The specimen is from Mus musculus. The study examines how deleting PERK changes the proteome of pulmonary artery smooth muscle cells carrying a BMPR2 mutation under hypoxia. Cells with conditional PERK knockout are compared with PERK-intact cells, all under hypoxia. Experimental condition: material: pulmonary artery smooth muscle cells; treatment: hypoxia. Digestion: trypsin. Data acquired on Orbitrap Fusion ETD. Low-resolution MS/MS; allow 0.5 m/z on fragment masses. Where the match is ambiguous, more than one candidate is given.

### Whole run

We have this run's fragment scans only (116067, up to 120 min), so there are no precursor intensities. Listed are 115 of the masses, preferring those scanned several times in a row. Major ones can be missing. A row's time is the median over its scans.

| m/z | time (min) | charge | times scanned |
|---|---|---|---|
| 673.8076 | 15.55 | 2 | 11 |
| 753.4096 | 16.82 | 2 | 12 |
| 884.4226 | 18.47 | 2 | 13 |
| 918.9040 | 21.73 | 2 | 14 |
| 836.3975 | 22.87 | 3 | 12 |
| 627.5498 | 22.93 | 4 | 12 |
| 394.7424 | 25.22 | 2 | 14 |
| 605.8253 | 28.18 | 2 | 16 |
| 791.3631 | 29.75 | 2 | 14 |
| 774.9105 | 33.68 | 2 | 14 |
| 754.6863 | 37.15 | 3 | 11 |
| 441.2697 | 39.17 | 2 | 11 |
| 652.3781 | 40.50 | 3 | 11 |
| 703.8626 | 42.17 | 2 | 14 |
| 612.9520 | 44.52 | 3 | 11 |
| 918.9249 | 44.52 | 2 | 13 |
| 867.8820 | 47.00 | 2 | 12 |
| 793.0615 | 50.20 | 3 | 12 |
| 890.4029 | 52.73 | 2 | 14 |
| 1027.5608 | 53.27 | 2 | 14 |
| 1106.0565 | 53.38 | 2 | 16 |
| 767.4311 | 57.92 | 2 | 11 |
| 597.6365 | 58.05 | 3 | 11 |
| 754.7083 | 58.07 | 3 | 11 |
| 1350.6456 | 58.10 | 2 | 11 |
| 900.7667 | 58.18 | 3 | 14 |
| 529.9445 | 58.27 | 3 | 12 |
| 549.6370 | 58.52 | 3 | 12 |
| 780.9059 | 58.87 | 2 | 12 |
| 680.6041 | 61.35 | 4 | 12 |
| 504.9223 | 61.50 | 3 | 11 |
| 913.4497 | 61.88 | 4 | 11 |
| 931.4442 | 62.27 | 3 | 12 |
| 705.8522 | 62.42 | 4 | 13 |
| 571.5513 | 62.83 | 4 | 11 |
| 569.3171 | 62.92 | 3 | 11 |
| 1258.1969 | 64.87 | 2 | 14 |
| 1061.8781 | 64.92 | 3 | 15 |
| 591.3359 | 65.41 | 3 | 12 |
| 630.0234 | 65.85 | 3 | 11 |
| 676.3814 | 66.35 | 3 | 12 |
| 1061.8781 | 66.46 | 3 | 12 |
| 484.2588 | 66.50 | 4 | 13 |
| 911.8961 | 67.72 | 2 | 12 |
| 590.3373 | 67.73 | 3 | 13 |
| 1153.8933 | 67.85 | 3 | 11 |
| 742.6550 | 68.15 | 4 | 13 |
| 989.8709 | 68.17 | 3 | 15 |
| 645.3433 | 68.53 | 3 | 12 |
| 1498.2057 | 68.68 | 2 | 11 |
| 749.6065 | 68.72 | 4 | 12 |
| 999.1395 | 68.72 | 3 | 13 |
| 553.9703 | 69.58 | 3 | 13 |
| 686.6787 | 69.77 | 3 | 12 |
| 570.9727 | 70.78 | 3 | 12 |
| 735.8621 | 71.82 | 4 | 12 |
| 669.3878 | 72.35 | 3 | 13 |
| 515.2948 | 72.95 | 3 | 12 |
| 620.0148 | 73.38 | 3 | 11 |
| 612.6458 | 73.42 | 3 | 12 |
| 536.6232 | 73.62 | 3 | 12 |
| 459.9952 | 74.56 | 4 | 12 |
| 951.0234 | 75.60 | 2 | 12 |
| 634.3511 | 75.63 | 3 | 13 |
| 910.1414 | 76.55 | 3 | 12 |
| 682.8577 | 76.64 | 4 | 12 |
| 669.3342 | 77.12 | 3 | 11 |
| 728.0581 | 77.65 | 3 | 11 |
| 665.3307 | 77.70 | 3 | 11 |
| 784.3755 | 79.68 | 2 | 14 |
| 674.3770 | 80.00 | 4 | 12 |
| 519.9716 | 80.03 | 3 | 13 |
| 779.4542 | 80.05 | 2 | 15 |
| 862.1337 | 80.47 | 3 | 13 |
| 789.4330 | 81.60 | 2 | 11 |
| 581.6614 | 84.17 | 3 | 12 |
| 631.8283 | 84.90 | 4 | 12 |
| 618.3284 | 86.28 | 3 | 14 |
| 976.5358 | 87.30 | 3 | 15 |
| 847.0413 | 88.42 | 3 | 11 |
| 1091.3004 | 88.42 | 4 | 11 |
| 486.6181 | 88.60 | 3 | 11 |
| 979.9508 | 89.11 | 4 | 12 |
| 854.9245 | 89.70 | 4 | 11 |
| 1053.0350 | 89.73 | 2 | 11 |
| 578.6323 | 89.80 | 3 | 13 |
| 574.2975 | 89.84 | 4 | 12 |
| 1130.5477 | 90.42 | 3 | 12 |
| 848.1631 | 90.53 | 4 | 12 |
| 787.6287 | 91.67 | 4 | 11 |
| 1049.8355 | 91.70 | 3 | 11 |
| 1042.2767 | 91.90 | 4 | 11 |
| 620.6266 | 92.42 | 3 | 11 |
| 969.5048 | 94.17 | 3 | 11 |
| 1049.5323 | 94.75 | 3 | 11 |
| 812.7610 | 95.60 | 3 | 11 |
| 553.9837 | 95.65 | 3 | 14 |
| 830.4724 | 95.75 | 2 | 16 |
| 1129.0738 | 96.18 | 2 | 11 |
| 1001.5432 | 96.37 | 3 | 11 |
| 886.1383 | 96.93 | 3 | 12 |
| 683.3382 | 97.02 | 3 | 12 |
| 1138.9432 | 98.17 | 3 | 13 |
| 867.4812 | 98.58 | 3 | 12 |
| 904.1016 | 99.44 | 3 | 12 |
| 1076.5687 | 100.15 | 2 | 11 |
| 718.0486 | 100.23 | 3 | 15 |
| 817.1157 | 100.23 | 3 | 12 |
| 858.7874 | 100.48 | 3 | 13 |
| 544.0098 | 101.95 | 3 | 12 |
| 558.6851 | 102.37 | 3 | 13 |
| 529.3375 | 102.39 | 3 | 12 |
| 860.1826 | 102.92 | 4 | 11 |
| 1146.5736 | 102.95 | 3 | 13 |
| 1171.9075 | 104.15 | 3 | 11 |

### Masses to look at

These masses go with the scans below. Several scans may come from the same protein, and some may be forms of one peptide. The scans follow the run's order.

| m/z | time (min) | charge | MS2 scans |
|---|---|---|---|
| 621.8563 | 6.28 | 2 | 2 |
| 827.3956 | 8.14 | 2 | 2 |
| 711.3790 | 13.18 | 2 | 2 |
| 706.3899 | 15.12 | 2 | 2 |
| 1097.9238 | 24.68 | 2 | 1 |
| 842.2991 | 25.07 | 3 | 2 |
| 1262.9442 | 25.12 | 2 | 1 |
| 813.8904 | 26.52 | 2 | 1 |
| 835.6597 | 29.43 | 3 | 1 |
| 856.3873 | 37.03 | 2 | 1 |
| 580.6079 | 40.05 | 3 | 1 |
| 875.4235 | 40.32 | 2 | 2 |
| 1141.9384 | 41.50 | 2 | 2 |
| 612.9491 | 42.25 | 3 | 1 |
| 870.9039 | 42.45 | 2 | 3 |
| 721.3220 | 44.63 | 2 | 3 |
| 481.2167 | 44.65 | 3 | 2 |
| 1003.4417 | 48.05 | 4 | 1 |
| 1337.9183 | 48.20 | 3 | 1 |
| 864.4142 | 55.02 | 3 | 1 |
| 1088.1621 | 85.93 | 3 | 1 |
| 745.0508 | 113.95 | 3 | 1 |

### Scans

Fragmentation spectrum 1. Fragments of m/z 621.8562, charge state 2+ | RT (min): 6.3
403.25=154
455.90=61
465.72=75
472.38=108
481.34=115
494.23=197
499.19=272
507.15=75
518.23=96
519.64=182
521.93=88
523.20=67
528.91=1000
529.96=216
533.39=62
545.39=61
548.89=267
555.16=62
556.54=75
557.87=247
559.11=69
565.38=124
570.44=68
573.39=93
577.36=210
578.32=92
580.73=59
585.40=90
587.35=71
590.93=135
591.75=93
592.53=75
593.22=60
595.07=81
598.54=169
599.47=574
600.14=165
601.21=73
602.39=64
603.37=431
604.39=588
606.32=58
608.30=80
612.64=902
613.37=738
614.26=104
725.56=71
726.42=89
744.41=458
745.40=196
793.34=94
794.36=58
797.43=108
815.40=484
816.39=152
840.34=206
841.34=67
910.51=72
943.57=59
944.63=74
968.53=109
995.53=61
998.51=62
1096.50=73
Proposed sequence: EAVKTLGGDPKK (confidence 0.65)
Ions assigned: 815.40 y8, 943.57 y9 +K, 472.38 y9²⁺, 521.93 y10²⁺ +V, 968.53 b10, 797.43 y8-H2O, 612.64 precursor-H2O²⁺, 816.39 y8 13C

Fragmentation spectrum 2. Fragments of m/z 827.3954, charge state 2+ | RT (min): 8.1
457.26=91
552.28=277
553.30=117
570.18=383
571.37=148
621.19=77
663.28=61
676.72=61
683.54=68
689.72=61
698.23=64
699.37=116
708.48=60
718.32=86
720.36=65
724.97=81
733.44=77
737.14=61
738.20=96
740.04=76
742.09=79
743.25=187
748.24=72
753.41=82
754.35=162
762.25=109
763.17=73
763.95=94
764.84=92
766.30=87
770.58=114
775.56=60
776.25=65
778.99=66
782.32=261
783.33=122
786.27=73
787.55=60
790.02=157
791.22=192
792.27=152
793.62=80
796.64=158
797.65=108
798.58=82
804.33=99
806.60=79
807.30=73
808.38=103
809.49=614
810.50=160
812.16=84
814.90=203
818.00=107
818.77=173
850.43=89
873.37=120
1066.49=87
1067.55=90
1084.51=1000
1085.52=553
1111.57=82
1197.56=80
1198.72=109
Proposed sequence: APC[+57.0215]KIPHTQGQC[+57.0215]EK (confidence 0.99)
Ions assigned: 621.19 y5, 850.43 y7 +TQ, 1084.51 y9 +PH, 1197.56 y10 +I, 663.28 y11²⁺ +K, 457.26 b4, 570.18 b5 +I, 804.33 b7 +PH, 1066.49 y9-H2O, 1067.55 y9-NH3, 552.28 b5-H2O, 786.27 b7-H2O, 787.55 b7-NH3, 571.37 b5 13C, 1085.52 y9 13C

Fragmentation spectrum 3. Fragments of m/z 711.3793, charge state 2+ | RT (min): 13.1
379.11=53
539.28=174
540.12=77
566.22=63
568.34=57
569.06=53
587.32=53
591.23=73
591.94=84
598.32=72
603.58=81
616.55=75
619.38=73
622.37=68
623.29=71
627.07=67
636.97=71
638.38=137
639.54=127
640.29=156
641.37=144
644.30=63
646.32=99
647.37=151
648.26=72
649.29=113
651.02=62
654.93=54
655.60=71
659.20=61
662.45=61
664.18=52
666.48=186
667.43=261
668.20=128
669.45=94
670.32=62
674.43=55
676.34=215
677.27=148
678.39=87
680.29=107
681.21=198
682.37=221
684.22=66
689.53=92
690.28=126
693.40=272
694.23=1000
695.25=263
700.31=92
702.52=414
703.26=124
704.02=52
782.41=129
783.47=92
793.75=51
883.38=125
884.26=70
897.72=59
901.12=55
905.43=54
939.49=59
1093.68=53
Proposed sequence: TPNGLAIDHRAEK (confidence 0.90)
Ions assigned: 640.29 y5, 939.49 y8 +AID, 667.43 b7, 782.41 b8 +D, 622.37 y5-H2O, 623.29 y5-NH3, 649.29 b7-H2O, 702.52 precursor-H2O²⁺

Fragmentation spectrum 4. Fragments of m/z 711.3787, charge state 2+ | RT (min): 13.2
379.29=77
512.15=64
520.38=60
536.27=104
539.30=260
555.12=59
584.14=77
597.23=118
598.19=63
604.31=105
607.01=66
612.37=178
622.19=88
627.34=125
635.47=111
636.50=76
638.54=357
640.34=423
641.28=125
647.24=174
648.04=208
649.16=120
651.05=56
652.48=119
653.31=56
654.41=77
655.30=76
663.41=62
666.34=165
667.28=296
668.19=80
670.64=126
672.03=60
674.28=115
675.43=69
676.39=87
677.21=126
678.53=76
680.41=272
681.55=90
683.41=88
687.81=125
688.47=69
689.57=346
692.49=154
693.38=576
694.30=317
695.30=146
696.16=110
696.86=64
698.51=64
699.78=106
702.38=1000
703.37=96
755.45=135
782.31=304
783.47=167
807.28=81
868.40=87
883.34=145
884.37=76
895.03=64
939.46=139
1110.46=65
Same precursor as scan 3 and at about the same time. The peaks in common include that scan's b7, b8, y5 and y8.
Proposed sequence: TPNGLAIDHRAEK (confidence 0.99)
Ions assigned: 640.34 y5, 755.45 y6 +D, 868.40 y7 +I, 939.46 y8 +A, 612.37 y11²⁺ +NGL, 667.28 b7, 782.31 b8 +D, 638.54 b12²⁺, 536.27 b6-H2O, 702.38 precursor-H2O²⁺, 641.28 y5 13C, 668.19 b7 13C, 783.47 b8 13C

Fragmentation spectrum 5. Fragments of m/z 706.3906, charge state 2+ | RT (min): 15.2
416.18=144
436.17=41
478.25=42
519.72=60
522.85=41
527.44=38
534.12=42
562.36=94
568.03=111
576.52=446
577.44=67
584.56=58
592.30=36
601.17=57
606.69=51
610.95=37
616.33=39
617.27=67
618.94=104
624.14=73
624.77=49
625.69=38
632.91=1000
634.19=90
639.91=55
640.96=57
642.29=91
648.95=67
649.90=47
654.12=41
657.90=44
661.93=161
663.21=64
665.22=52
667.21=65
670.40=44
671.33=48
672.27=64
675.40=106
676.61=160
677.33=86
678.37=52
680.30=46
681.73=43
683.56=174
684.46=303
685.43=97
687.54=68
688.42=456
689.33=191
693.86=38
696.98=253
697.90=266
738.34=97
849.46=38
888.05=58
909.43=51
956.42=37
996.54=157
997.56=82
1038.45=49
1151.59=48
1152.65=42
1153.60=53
Proposed sequence: MKRPPKGNEILE (confidence 0.99)
Ions assigned: 617.27 y5, 996.54 y9, 416.18 b3 +MKR, 738.34 b6 +PPK, 909.43 b8 +GN, 1038.45 b9 +E, 1151.59 b10 +I, 632.91 b11²⁺ +L, 592.30 b5-H2O, 576.52 b10²⁺ or y10²⁺, 997.56 y9 13C

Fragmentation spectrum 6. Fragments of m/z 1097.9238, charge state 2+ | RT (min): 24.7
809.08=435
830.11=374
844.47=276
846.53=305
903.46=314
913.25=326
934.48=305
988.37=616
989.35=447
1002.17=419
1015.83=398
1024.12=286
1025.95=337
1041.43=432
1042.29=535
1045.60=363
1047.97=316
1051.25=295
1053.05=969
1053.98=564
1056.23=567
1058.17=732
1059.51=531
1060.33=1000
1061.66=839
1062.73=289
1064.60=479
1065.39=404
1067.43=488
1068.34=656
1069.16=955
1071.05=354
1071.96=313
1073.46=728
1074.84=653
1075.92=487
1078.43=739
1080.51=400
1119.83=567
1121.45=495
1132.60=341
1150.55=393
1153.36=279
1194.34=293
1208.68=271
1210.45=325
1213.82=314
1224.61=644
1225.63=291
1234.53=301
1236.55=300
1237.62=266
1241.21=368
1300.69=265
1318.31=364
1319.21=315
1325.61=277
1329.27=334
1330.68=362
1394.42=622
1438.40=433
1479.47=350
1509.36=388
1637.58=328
Proposed sequence: LC[+57.0215]NGIQDC[+57.0215]MDGSDEGAHC[+57.0215]R (confidence 0.90)
Ions assigned: 844.47 y7, 988.37 y9 +GS, 1234.53 y11 +MD, 1394.42 y12 +C[+57.0215], 1509.36 y13 +D, 1637.58 y14 +Q, 1041.43 y18²⁺, 989.35 y9 13C

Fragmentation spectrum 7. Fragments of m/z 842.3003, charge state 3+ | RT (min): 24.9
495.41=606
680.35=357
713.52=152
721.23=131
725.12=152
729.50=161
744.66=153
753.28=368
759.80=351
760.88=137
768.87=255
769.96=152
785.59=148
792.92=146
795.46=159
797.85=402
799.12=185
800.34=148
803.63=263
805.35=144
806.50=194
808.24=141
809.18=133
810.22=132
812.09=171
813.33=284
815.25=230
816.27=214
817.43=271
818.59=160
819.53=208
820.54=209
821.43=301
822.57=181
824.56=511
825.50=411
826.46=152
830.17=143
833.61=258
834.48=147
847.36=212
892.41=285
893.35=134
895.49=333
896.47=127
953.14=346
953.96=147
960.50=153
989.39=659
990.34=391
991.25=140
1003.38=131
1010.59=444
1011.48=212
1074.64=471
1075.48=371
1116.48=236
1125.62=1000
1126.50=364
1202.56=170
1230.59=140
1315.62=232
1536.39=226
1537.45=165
Proposed sequence: C[+57.0215]DTEDDC[+57.0215]GDHSDEPPDC[+57.0215]PEFK (confidence 0.99)
Ions assigned: 680.35 y5, 795.46 y6 +D, 892.41 y7 +P, 989.39 y8 +P, 495.41 y8²⁺, 729.50 y12²⁺, 815.25 y14²⁺ +GD, 895.49 y15²⁺ +C[+57.0215], 1010.59 y17²⁺ +DD, 1074.64 y18²⁺ +E, 1125.62 y19²⁺ +T, 1536.39 b13, 768.87 b13²⁺, 817.43 b14²⁺ +P, 1003.38 b17²⁺ +PDC[+57.0215], 806.50 y14-H2O²⁺, 759.80 b13-H2O²⁺, 808.24 b14-H2O²⁺, 953.14 y16²⁺ or b8, 1116.48 b19²⁺ or y19-H2O²⁺, 893.35 y7 13C, 990.34 y8 13C, 1537.45 b13 13C

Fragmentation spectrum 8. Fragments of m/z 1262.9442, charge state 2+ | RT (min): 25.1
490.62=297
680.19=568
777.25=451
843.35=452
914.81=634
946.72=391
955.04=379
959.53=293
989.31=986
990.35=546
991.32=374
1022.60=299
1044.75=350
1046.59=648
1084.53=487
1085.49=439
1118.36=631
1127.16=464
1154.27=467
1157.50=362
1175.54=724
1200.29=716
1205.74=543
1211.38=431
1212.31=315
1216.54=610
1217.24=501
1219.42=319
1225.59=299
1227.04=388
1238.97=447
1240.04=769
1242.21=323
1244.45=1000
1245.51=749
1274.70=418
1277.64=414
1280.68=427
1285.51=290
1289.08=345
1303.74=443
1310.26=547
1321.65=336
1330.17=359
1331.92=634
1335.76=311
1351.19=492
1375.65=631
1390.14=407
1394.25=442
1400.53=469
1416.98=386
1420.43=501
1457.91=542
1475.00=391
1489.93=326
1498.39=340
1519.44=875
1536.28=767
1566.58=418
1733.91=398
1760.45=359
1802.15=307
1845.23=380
The same neutral mass as scan 7, at another charge and at about the same time. Shared peaks include that scan's b13, y5 and y8.
Proposed sequence: C[+57.0215]DTEDDC[+57.0215]GDHSDEPPDC[+57.0215]PEFK (confidence 0.90)
Ions assigned: 680.19 y5, 989.31 y8 +PPD, 1118.36 y9 +E, 1536.28 b13, 990.35 y8 13C

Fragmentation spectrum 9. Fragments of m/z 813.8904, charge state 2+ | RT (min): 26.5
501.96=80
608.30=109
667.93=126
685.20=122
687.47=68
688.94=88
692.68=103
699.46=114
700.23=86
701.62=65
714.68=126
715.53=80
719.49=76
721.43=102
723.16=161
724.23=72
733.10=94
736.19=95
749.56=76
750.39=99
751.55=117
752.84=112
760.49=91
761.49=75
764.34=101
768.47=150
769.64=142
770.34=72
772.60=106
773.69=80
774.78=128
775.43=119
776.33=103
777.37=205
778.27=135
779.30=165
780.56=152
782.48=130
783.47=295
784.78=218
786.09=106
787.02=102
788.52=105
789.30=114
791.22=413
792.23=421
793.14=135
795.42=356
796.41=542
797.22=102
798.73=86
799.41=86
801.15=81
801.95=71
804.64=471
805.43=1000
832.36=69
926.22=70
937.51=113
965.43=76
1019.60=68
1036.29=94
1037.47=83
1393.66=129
Proposed sequence: QFAC[+57.0215]RDQITC[+57.0215]ISK (confidence 0.90)
Ions assigned: 608.30 y5, 721.43 y6 +I, 1019.60 b8, 1393.66 b11 +TC[+57.0215]I, 832.36 y7-NH3, 804.64 precursor-H2O²⁺

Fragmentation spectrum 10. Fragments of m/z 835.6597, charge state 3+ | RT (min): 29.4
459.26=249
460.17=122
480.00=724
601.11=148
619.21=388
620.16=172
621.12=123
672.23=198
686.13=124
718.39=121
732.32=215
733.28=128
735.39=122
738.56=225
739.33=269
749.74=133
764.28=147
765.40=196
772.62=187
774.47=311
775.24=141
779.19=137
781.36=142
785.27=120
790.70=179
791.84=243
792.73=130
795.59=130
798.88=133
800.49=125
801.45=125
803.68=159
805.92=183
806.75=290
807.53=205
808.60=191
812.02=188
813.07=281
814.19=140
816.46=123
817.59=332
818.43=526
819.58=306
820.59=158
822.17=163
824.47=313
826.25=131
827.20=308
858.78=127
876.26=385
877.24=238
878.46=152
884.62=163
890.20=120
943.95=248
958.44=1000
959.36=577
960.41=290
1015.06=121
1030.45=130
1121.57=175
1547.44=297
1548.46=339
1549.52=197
Proposed sequence: C[+39.9949]DGERDC[+57.0215]PDGSDEAPEIC[+57.0215]PQSK (confidence 0.35)
Ions assigned: 459.26 y4, 619.21 y5 +C[+57.0215], 732.32 y6 +I, 958.44 y8 +PE, 480.00 y8²⁺, 601.11 b5, 876.26 b7 +DC[+57.0215], 738.56 b13²⁺, 1547.44 b14 +A, 774.47 b14²⁺, 765.40 b14-H2O²⁺, 1015.06 b18-H2O²⁺, 943.95 b17²⁺ or y17-H2O²⁺, 620.16 y5 13C, 733.28 y6 13C, 877.24 b7 13C, 959.36 y8 13C, 1548.46 b14 13C

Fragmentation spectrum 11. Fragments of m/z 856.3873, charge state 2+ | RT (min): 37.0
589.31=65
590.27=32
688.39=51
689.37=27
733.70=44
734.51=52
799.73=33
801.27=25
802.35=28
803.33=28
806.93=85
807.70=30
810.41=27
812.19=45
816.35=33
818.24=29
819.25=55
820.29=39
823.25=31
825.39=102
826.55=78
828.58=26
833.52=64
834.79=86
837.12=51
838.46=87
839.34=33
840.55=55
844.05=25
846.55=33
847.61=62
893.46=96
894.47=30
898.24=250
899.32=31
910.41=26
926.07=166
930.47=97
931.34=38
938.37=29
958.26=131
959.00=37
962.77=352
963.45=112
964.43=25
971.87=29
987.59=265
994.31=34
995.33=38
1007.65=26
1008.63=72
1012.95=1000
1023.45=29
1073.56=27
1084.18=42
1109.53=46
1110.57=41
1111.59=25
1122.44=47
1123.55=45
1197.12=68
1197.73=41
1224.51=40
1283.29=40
Proposed sequence: FVVDEQTPSC[+57.0215]IC[+57.0215]EK (confidence 0.90)
Ions assigned: 893.46 y7, 994.31 y8 +T, 1122.44 y9 +Q, 819.25 b7, 801.27 b7-H2O, 802.35 b7-NH3, 898.24 b8-H2O, 894.47 y7 13C

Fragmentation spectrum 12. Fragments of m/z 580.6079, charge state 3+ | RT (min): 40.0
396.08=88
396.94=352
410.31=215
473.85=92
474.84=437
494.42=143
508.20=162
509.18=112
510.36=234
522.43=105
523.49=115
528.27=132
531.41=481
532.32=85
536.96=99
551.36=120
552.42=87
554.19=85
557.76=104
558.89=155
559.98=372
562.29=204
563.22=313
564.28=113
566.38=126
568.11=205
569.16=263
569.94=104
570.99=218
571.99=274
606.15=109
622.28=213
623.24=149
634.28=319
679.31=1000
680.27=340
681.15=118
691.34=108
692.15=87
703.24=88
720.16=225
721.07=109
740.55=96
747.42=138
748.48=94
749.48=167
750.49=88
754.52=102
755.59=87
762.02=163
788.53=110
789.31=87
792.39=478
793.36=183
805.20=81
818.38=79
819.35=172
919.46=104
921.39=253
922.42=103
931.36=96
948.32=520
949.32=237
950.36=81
Proposed sequence: MTNGAMNVEIGNPTYK (confidence 0.99)
Ions assigned: 508.20 y4, 622.28 y5 +N, 679.31 y6 +G, 792.39 y7 +I, 396.94 y7²⁺, 921.39 y8 +E, 754.52 y14²⁺, 606.15 b6, 720.16 b7 +N, 819.35 b8 +V, 410.31 b8²⁺, 948.32 b9 +E, 474.84 b9²⁺, 531.41 b10²⁺ +I, 559.98 b11²⁺ +G, 703.24 b7-NH3, 680.27 y6 13C, 721.07 b7 13C, 793.36 y7 13C, 922.42 y8 13C, 949.32 b9 13C

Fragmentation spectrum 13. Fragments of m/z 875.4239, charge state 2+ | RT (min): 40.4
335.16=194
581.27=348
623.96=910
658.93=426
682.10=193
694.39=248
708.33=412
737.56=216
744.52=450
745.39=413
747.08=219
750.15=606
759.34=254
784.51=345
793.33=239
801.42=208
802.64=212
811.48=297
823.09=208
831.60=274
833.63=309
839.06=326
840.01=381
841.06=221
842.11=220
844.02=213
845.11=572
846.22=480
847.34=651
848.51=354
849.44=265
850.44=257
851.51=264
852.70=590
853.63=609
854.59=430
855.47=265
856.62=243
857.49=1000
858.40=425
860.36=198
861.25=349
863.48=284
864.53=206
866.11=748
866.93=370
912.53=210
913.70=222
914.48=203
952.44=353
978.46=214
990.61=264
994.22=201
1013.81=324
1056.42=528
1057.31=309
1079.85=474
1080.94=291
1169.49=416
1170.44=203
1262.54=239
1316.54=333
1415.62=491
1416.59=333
Proposed sequence: AWMDGSHRDIFVTSK (confidence 0.99)
Ions assigned: 335.16 y3 +TSK, 581.27 y5 +FV, 694.39 y6 +I, 623.96 y11²⁺, 747.08 y13²⁺ +MD, 840.01 y14²⁺ +W, 1056.42 b9, 1169.49 b10 +I, 1316.54 b11 +F, 658.93 b11²⁺, 1415.62 b12 +V, 802.64 b14²⁺ +TS, 866.11 precursor-H2O²⁺, 1057.31 b9 13C, 1170.44 b10 13C, 1416.59 b12 13C

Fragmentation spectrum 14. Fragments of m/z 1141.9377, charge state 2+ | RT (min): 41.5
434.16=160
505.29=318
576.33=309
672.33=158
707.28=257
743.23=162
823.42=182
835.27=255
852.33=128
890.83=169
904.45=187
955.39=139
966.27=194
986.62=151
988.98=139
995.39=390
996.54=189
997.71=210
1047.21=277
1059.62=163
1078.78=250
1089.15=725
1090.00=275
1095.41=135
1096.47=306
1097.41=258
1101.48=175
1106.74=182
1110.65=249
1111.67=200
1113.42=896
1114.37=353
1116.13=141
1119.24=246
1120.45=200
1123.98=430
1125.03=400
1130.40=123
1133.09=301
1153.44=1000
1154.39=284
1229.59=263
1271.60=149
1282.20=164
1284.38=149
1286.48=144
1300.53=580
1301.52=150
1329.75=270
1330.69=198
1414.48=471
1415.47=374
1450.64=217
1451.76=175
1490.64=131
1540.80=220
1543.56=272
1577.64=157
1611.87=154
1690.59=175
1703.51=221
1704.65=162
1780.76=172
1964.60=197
Proposed sequence: QC[+57.0215]SGFC[+57.0215]ENFGTC[+57.0215]QMAADGSR (confidence 0.99)
Ions assigned: 434.16 y4, 505.29 y5 +A, 576.33 y6 +A, 707.28 y7 +M, 835.27 y8 +Q, 995.39 y9 +C[+57.0215], 1096.47 y10 +T, 1153.44 y11 +G, 1300.53 y12 +F, 1414.48 y13 +N, 1543.56 y14 +E, 1703.51 y15 +C[+57.0215], 1130.40 b9, 1964.60 b17, 988.98 y18-H2O²⁺, 966.27 b8-NH3, 1113.42 b9-NH3, 1690.59 b14-NH3, 955.39 a8, 852.33 b7-NH3 or y15²⁺, 1133.09 precursor-H2O²⁺, 996.54 y9 13C, 1097.41 y10 13C, 1114.37 b9-NH3 13C, 1154.39 y11 13C, 1301.52 y12 13C, 1415.47 y13 13C, 1704.65 y15 13C

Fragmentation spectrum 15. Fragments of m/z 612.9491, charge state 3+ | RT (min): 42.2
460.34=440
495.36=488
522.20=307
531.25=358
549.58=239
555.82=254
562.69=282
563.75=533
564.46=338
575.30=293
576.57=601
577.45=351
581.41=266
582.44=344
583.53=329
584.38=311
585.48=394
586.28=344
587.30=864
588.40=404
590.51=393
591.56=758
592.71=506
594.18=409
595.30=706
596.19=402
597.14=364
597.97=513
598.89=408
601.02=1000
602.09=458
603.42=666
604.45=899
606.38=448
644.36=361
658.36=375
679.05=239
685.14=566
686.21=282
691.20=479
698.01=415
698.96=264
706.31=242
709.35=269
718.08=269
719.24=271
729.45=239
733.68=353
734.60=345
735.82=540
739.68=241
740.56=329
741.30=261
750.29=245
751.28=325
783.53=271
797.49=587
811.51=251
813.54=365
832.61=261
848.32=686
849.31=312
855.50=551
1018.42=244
Proposed sequence: KC[+57.0215]EC[+57.0215]QIGLYYYDPK (confidence 0.90)
Ions assigned: 522.20 y4, 685.14 y5 +Y, 848.32 y6 +Y, 1018.42 y8 +GL, 706.31 b5, 495.36 b8²⁺ +IGL, 658.36 b10²⁺ +YY, 739.68 b11²⁺ +Y, 797.49 b12²⁺ +D, 686.21 y5 13C, 849.31 y6 13C

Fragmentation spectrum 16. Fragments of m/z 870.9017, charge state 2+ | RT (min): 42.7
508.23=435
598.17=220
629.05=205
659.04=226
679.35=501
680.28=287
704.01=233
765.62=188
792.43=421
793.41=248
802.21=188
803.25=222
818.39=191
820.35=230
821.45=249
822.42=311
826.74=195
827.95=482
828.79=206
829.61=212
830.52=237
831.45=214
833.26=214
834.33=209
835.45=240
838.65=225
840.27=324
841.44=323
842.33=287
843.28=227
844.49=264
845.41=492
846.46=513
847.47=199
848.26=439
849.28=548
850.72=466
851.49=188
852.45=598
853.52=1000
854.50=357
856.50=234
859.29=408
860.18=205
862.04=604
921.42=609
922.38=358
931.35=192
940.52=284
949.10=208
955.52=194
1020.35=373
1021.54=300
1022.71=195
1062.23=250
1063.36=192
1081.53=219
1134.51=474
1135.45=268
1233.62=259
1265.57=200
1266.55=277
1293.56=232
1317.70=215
Relative to scan 12, the neutral mass is about 0.99 Da heavier. Shared peaks include scan 12's y4, y6, y7 and y8.
Proposed sequence: MTN[+0.9840]GAMNVEIGNPTYK (confidence 0.85)
Ions assigned: 508.23 y4, 679.35 y6 +GN, 792.43 y7 +I, 921.42 y8 +E, 1020.35 y9 +V, 1134.51 y10 +N, 1265.57 y11 +M, 820.35 b8, 1233.62 b12, 802.21 b8-H2O, 803.25 b8-NH3, 931.35 b9-H2O, 862.04 precursor-H2O²⁺, 680.28 y6 13C, 793.41 y7 13C, 922.38 y8 13C, 1021.54 y9 13C, 1135.45 y10 13C

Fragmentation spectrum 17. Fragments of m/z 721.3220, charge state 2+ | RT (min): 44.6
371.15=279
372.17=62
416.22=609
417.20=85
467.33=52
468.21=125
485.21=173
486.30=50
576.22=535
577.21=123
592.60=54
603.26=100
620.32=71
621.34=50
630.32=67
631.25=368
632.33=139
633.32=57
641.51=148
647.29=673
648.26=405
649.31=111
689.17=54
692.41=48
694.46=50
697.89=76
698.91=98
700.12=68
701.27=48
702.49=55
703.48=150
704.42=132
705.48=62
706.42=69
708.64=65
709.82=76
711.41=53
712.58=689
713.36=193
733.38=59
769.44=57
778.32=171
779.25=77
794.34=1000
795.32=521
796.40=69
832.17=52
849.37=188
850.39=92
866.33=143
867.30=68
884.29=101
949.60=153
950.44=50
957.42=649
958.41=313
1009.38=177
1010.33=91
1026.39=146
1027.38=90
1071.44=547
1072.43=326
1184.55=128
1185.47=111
Proposed sequence: C[+57.0215]PLNYFAC[+57.0215]PSGR (confidence 0.99)
Ions assigned: 416.22 y4, 576.22 y5 +C[+57.0215], 647.29 y6 +A, 794.34 y7 +F, 957.42 y8 +Y, 1071.44 y9 +N, 1184.55 y10 +L, 641.51 y11²⁺ +P, 371.15 b3 +C[+57.0215]PL, 485.21 b4 +N, 866.33 b7 +YFA, 1026.39 b8 +C[+57.0215], 467.33 b4-H2O, 468.21 b4-NH3, 631.25 b5-NH3, 778.32 b6-NH3, 849.37 b7-NH3, 1009.38 b8-NH3, 620.32 a5, 712.58 precursor-H2O²⁺, 372.17 b3 13C, 417.20 y4 13C, 486.30 b4 13C, 577.21 y5 13C, 632.33 b5-NH3 13C, 779.25 b6-NH3 13C, 850.39 b7-NH3 13C, 867.30 b7 13C, 958.41 y8 13C, 1010.33 b8-NH3 13C, 1027.38 b8 13C, 1072.43 y9 13C, 1185.47 y10 13C

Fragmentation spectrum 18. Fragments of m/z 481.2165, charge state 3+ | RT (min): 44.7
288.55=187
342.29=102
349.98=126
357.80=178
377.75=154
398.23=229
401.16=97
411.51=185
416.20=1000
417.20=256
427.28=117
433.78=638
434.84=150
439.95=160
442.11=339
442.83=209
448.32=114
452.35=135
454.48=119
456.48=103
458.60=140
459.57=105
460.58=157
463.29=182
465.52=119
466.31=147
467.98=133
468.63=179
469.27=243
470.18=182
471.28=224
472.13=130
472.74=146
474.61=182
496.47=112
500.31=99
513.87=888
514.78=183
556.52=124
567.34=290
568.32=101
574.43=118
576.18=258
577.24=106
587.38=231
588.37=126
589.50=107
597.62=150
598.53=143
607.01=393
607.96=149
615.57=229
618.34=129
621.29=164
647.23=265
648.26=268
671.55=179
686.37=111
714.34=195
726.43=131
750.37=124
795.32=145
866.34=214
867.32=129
The same neutral mass as scan 17, in a different charge state and at about the same time. Shared peaks include that scan's b7, y4, y5 and y6.
Proposed sequence: C[+57.0215]PLNYFAC[+57.0215]PSGR (confidence 0.90)
Ions assigned: 416.20 y4, 576.18 y5 +C[+57.0215], 647.23 y6 +A, 648.26 b5, 795.32 b6 +F, 866.34 b7 +A, 433.78 b7²⁺, 513.87 b8²⁺ +C[+57.0215], 417.20 y4 13C, 577.24 y5 13C, 867.32 b7 13C

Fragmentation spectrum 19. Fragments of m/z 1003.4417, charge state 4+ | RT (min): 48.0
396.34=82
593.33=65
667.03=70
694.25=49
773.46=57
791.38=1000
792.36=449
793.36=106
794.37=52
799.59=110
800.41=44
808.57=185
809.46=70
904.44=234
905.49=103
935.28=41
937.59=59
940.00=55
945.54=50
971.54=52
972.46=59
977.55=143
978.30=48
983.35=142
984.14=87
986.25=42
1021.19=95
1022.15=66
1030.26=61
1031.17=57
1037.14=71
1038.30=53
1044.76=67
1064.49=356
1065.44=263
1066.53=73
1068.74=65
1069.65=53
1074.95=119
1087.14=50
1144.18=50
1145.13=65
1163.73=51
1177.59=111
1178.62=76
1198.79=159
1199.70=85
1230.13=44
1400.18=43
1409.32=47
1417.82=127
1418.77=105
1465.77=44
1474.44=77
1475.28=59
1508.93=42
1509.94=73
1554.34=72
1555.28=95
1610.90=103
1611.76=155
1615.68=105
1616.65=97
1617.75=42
Proposed sequence: VYDESIQLEHEGTNPC[+57.0215]SVNNGDC[+57.0215]SQLC[+57.0215]LPTSETTR (confidence 0.90)
Ions assigned: 593.33 y5, 694.25 y6 +T, 791.38 y7 +P, 396.34 y7²⁺, 904.44 y8 +L, 1064.49 y9 +C[+57.0215], 1177.59 y10 +L, 1198.79 y21²⁺, 1615.68 b14, 808.57 b14²⁺, 1087.14 b19²⁺, 1144.18 b20²⁺ +N, 1230.13 b22²⁺ +GD, 1417.82 b25²⁺ +C[+57.0215]SQ, 1554.34 b27²⁺ +LC[+57.0215], 1610.90 b28²⁺ +L, 773.46 y7-H2O, 971.54 b17-H2O²⁺, 1021.19 b18-H2O²⁺, 792.36 y7 13C, 905.49 y8 13C, 1065.44 y9 13C, 1178.62 y10 13C, 1616.65 b14 13C

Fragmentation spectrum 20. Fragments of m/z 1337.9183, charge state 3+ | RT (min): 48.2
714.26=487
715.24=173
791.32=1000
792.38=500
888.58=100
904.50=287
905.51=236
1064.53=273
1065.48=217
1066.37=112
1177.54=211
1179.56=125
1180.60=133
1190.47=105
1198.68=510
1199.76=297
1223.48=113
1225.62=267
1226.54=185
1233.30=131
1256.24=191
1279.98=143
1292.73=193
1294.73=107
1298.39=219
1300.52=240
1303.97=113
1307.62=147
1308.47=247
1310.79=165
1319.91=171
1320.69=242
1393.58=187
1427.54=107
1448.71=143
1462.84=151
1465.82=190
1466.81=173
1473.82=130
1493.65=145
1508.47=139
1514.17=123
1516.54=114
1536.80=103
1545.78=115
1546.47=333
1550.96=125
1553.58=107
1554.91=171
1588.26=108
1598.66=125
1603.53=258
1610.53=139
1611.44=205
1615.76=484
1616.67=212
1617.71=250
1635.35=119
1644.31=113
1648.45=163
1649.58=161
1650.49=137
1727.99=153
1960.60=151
Proposed sequence: VYDESIQLEHEGTNPC[+57.0215]SVNNGDC[+57.0215]SQ[+0.9840]LC[+57.0215]LPTSETTR (confidence 0.35); alternatively VYDESIQLEHEGTNPC[+57.0215]SVNNGDC[+57.0215]SQLC[+57.0215]LPTSETTR picked at isotope +1 (confidence 0.10); alternatively VYDESIQLEHEGTNPC[+57.0215]SVNN[+0.9840]GDC[+57.0215]SQLC[+57.0215]LPTSETTR (confidence 0.05)
Ions assigned for the leading candidate: 791.32 y7, 904.50 y8 +L, 1064.53 y9 +C[+57.0215], 1177.54 y10 +L, 1393.58 y12 +SQ[+0.9840], 1553.58 y13 +C[+57.0215], 1198.68 y21²⁺, 1256.24 y22²⁺ +N, 1615.76 b14, 1554.91 b27²⁺, 1611.44 b28²⁺ +L, 1644.31 y29-H2O²⁺, 1598.66 b14-NH3, 1465.82 b26-H2O²⁺, 1545.78 b27-H2O²⁺, 792.38 y7 13C, 1065.48 y9 13C, 1616.67 b14 13C

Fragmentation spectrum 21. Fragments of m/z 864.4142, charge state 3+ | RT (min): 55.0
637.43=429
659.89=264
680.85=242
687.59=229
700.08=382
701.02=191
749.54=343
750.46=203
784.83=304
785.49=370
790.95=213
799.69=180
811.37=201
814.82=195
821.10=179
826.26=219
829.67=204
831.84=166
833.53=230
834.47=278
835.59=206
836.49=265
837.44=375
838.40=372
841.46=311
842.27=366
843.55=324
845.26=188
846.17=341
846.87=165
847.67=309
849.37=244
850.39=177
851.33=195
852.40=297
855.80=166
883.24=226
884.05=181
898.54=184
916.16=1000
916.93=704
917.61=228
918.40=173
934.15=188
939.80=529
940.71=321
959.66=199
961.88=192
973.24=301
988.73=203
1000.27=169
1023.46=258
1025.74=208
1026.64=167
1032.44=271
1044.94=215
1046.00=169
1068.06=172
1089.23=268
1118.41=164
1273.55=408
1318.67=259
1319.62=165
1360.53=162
Proposed sequence: KKC[+57.0215]EWLC[+57.0215]LLSPSGPVC[+57.0215]TC[+57.0215]PNGK (confidence 0.90)
Ions assigned: 1032.44 y9, 1273.55 y12 +PSG, 637.43 y12²⁺, 1360.53 y13 +S, 680.85 y13²⁺, 1023.46 y18²⁺, 1318.67 b10, 659.89 b10²⁺, 1089.23 b18²⁺, 1319.62 b10 13C

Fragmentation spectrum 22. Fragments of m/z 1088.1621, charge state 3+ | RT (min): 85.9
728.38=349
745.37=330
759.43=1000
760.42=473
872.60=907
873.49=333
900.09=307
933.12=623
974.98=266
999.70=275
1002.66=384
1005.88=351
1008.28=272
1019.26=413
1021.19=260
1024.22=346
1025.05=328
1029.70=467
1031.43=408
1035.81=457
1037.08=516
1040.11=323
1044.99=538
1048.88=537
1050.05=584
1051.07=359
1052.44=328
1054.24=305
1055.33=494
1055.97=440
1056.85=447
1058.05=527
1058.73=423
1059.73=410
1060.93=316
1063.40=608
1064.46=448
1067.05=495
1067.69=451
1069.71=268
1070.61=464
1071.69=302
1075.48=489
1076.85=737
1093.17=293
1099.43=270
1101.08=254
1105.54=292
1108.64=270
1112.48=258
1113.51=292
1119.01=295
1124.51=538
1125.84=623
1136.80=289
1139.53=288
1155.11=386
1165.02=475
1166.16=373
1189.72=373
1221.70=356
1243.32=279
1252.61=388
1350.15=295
Proposed sequence: ASEQADSMLGDFLDSDC[+57.0215]TTGSGSGLPFLVQR picked at isotope +1 (confidence 0.60)
Ions assigned: 759.43 y6, 872.60 y7 +L, 1136.80 y21²⁺, 1165.02 y22²⁺ +G, 1221.70 y23²⁺ +L, 1105.54 b11, 999.70 y9-NH3, 760.42 y6 13C, 873.49 y7 13C

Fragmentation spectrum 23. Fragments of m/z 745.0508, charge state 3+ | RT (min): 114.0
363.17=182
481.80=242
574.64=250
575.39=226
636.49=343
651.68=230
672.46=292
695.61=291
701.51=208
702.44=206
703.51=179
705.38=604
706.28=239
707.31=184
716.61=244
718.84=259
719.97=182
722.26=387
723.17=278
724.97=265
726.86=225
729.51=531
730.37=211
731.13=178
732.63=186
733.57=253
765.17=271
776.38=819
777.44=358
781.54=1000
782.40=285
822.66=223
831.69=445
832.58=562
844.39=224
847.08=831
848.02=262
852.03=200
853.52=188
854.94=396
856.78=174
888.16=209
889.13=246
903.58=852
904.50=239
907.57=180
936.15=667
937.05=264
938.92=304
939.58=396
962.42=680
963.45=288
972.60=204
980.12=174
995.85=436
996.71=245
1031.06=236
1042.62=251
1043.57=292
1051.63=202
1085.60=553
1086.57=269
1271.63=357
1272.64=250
Proposed sequence: ATALAIMGDKLWWADQVSEK (confidence 0.99)
Ions assigned: 363.17 y3 +SEK, 705.38 y6 +DQV, 776.38 y7 +A, 962.42 y8 +W, 481.80 y8²⁺, 695.61 y11²⁺ +KLW, 781.54 y13²⁺ +GD, 847.08 y14²⁺ +M, 903.58 y15²⁺ +I, 938.92 y16²⁺ +A, 995.85 y17²⁺ +L, 1031.06 y18²⁺ +A, 672.46 b7, 844.39 b9 +GD, 972.60 b10 +K, 1085.60 b11 +L, 1271.63 b12 +W, 636.49 b12²⁺, 729.51 b13²⁺ +W, 765.17 b14²⁺ +A, 822.66 b15²⁺ +D, 936.15 b17²⁺ +QV, 706.28 y6 13C, 777.44 y7 13C, 963.45 y8 13C, 1086.57 b11 13C, 1272.64 b12 13C

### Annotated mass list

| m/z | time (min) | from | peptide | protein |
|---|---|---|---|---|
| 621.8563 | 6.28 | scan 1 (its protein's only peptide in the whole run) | EAVKTLGGDPKK (uncertain) | Ireb2, if the peptide is right (rests on one peptide) |
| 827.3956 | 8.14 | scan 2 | APC[+57.0215]KIPHTQGQC[+57.0215]EK | Tnfrsf23 |
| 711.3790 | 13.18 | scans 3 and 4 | TPNGLAIDHRAEK | Lrp1 |
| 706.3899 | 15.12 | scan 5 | MKRPPKGNEILE | Degs1 |
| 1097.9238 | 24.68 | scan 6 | LC[+57.0215]NGIQDC[+57.0215]MDGSDEGAHC[+57.0215]R | Lrp1 |
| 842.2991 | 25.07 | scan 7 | C[+57.0215]DTEDDC[+57.0215]GDHSDEPPDC[+57.0215]PEFK | Lrp1 |
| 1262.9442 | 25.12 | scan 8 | C[+57.0215]DTEDDC[+57.0215]GDHSDEPPDC[+57.0215]PEFK | Lrp1 |
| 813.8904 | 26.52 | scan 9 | QFAC[+57.0215]RDQITC[+57.0215]ISK | Lrp1 |
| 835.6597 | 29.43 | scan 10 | C[+39.9949]DGERDC[+57.0215]PDGSDEAPEIC[+57.0215]PQSK (only a guess) | Lrp1, if the peptide is right |
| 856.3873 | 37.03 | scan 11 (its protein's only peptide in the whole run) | FVVDEQTPSC[+57.0215]IC[+57.0215]EK | Btc (rests on one peptide) |
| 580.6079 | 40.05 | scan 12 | MTNGAMNVEIGNPTYK | Lrp1 |
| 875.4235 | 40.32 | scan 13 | AWMDGSHRDIFVTSK | Lrp1 |
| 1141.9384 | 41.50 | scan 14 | QC[+57.0215]SGFC[+57.0215]ENFGTC[+57.0215]QMAADGSR | Lrp1 |
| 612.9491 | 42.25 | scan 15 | KC[+57.0215]EC[+57.0215]QIGLYYYDPK | Tnfrsf23 |
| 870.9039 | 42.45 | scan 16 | MTN[+0.9840]GAMNVEIGNPTYK | Lrp1 |
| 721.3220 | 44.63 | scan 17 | C[+57.0215]PLNYFAC[+57.0215]PSGR | Lrp1 |
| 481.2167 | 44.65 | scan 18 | C[+57.0215]PLNYFAC[+57.0215]PSGR | Lrp1 |
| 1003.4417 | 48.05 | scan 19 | VYDESIQLEHEGTNPC[+57.0215]SVNNGDC[+57.0215]SQLC[+57.0215]LPTSETTR | Lrp1 |
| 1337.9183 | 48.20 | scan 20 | VYDESIQLEHEGTNPC[+57.0215]SVNNGDC[+57.0215]SQ[+0.9840]LC[+57.0215]LPTSETTR (only a guess) | Lrp1, if the peptide is right |
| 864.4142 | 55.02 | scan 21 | KKC[+57.0215]EWLC[+57.0215]LLSPSGPVC[+57.0215]TC[+57.0215]PNGK | Lrp1 |
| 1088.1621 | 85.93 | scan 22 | ASEQADSMLGDFLDSDC[+57.0215]TTGSGSGLPFLVQR picked at isotope +1 (uncertain) | Acvrl1, if the peptide is right |
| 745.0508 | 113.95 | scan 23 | ATALAIMGDKLWWADQVSEK | Lrp1 |

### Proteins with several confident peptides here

- Scans 2 and 15: 2 peptides of Tumor necrosis factor receptor superfamily member 23 (Tnfrsf23, Q9ER63). These scans cover residues 61-74 and 113-126 of its 176 residues.
- Scans 3, 4, 6, 7, 8, 9, 12, 13, 14, 16, 17, 18, 19, 21 and 23: 11 peptides of Prolow-density lipoprotein receptor-related protein 1 (Lrp1, Q91ZX7). These scans cover residues 32-44, 92-110, 683-697, 1790-1809, 1836-1870, 2379-2391, 2697-2708, 3354-3374, 4155-4176, 4308-4327 and 4460-4475 of its 4545 residues. Scans 10 and 20 may belong here too.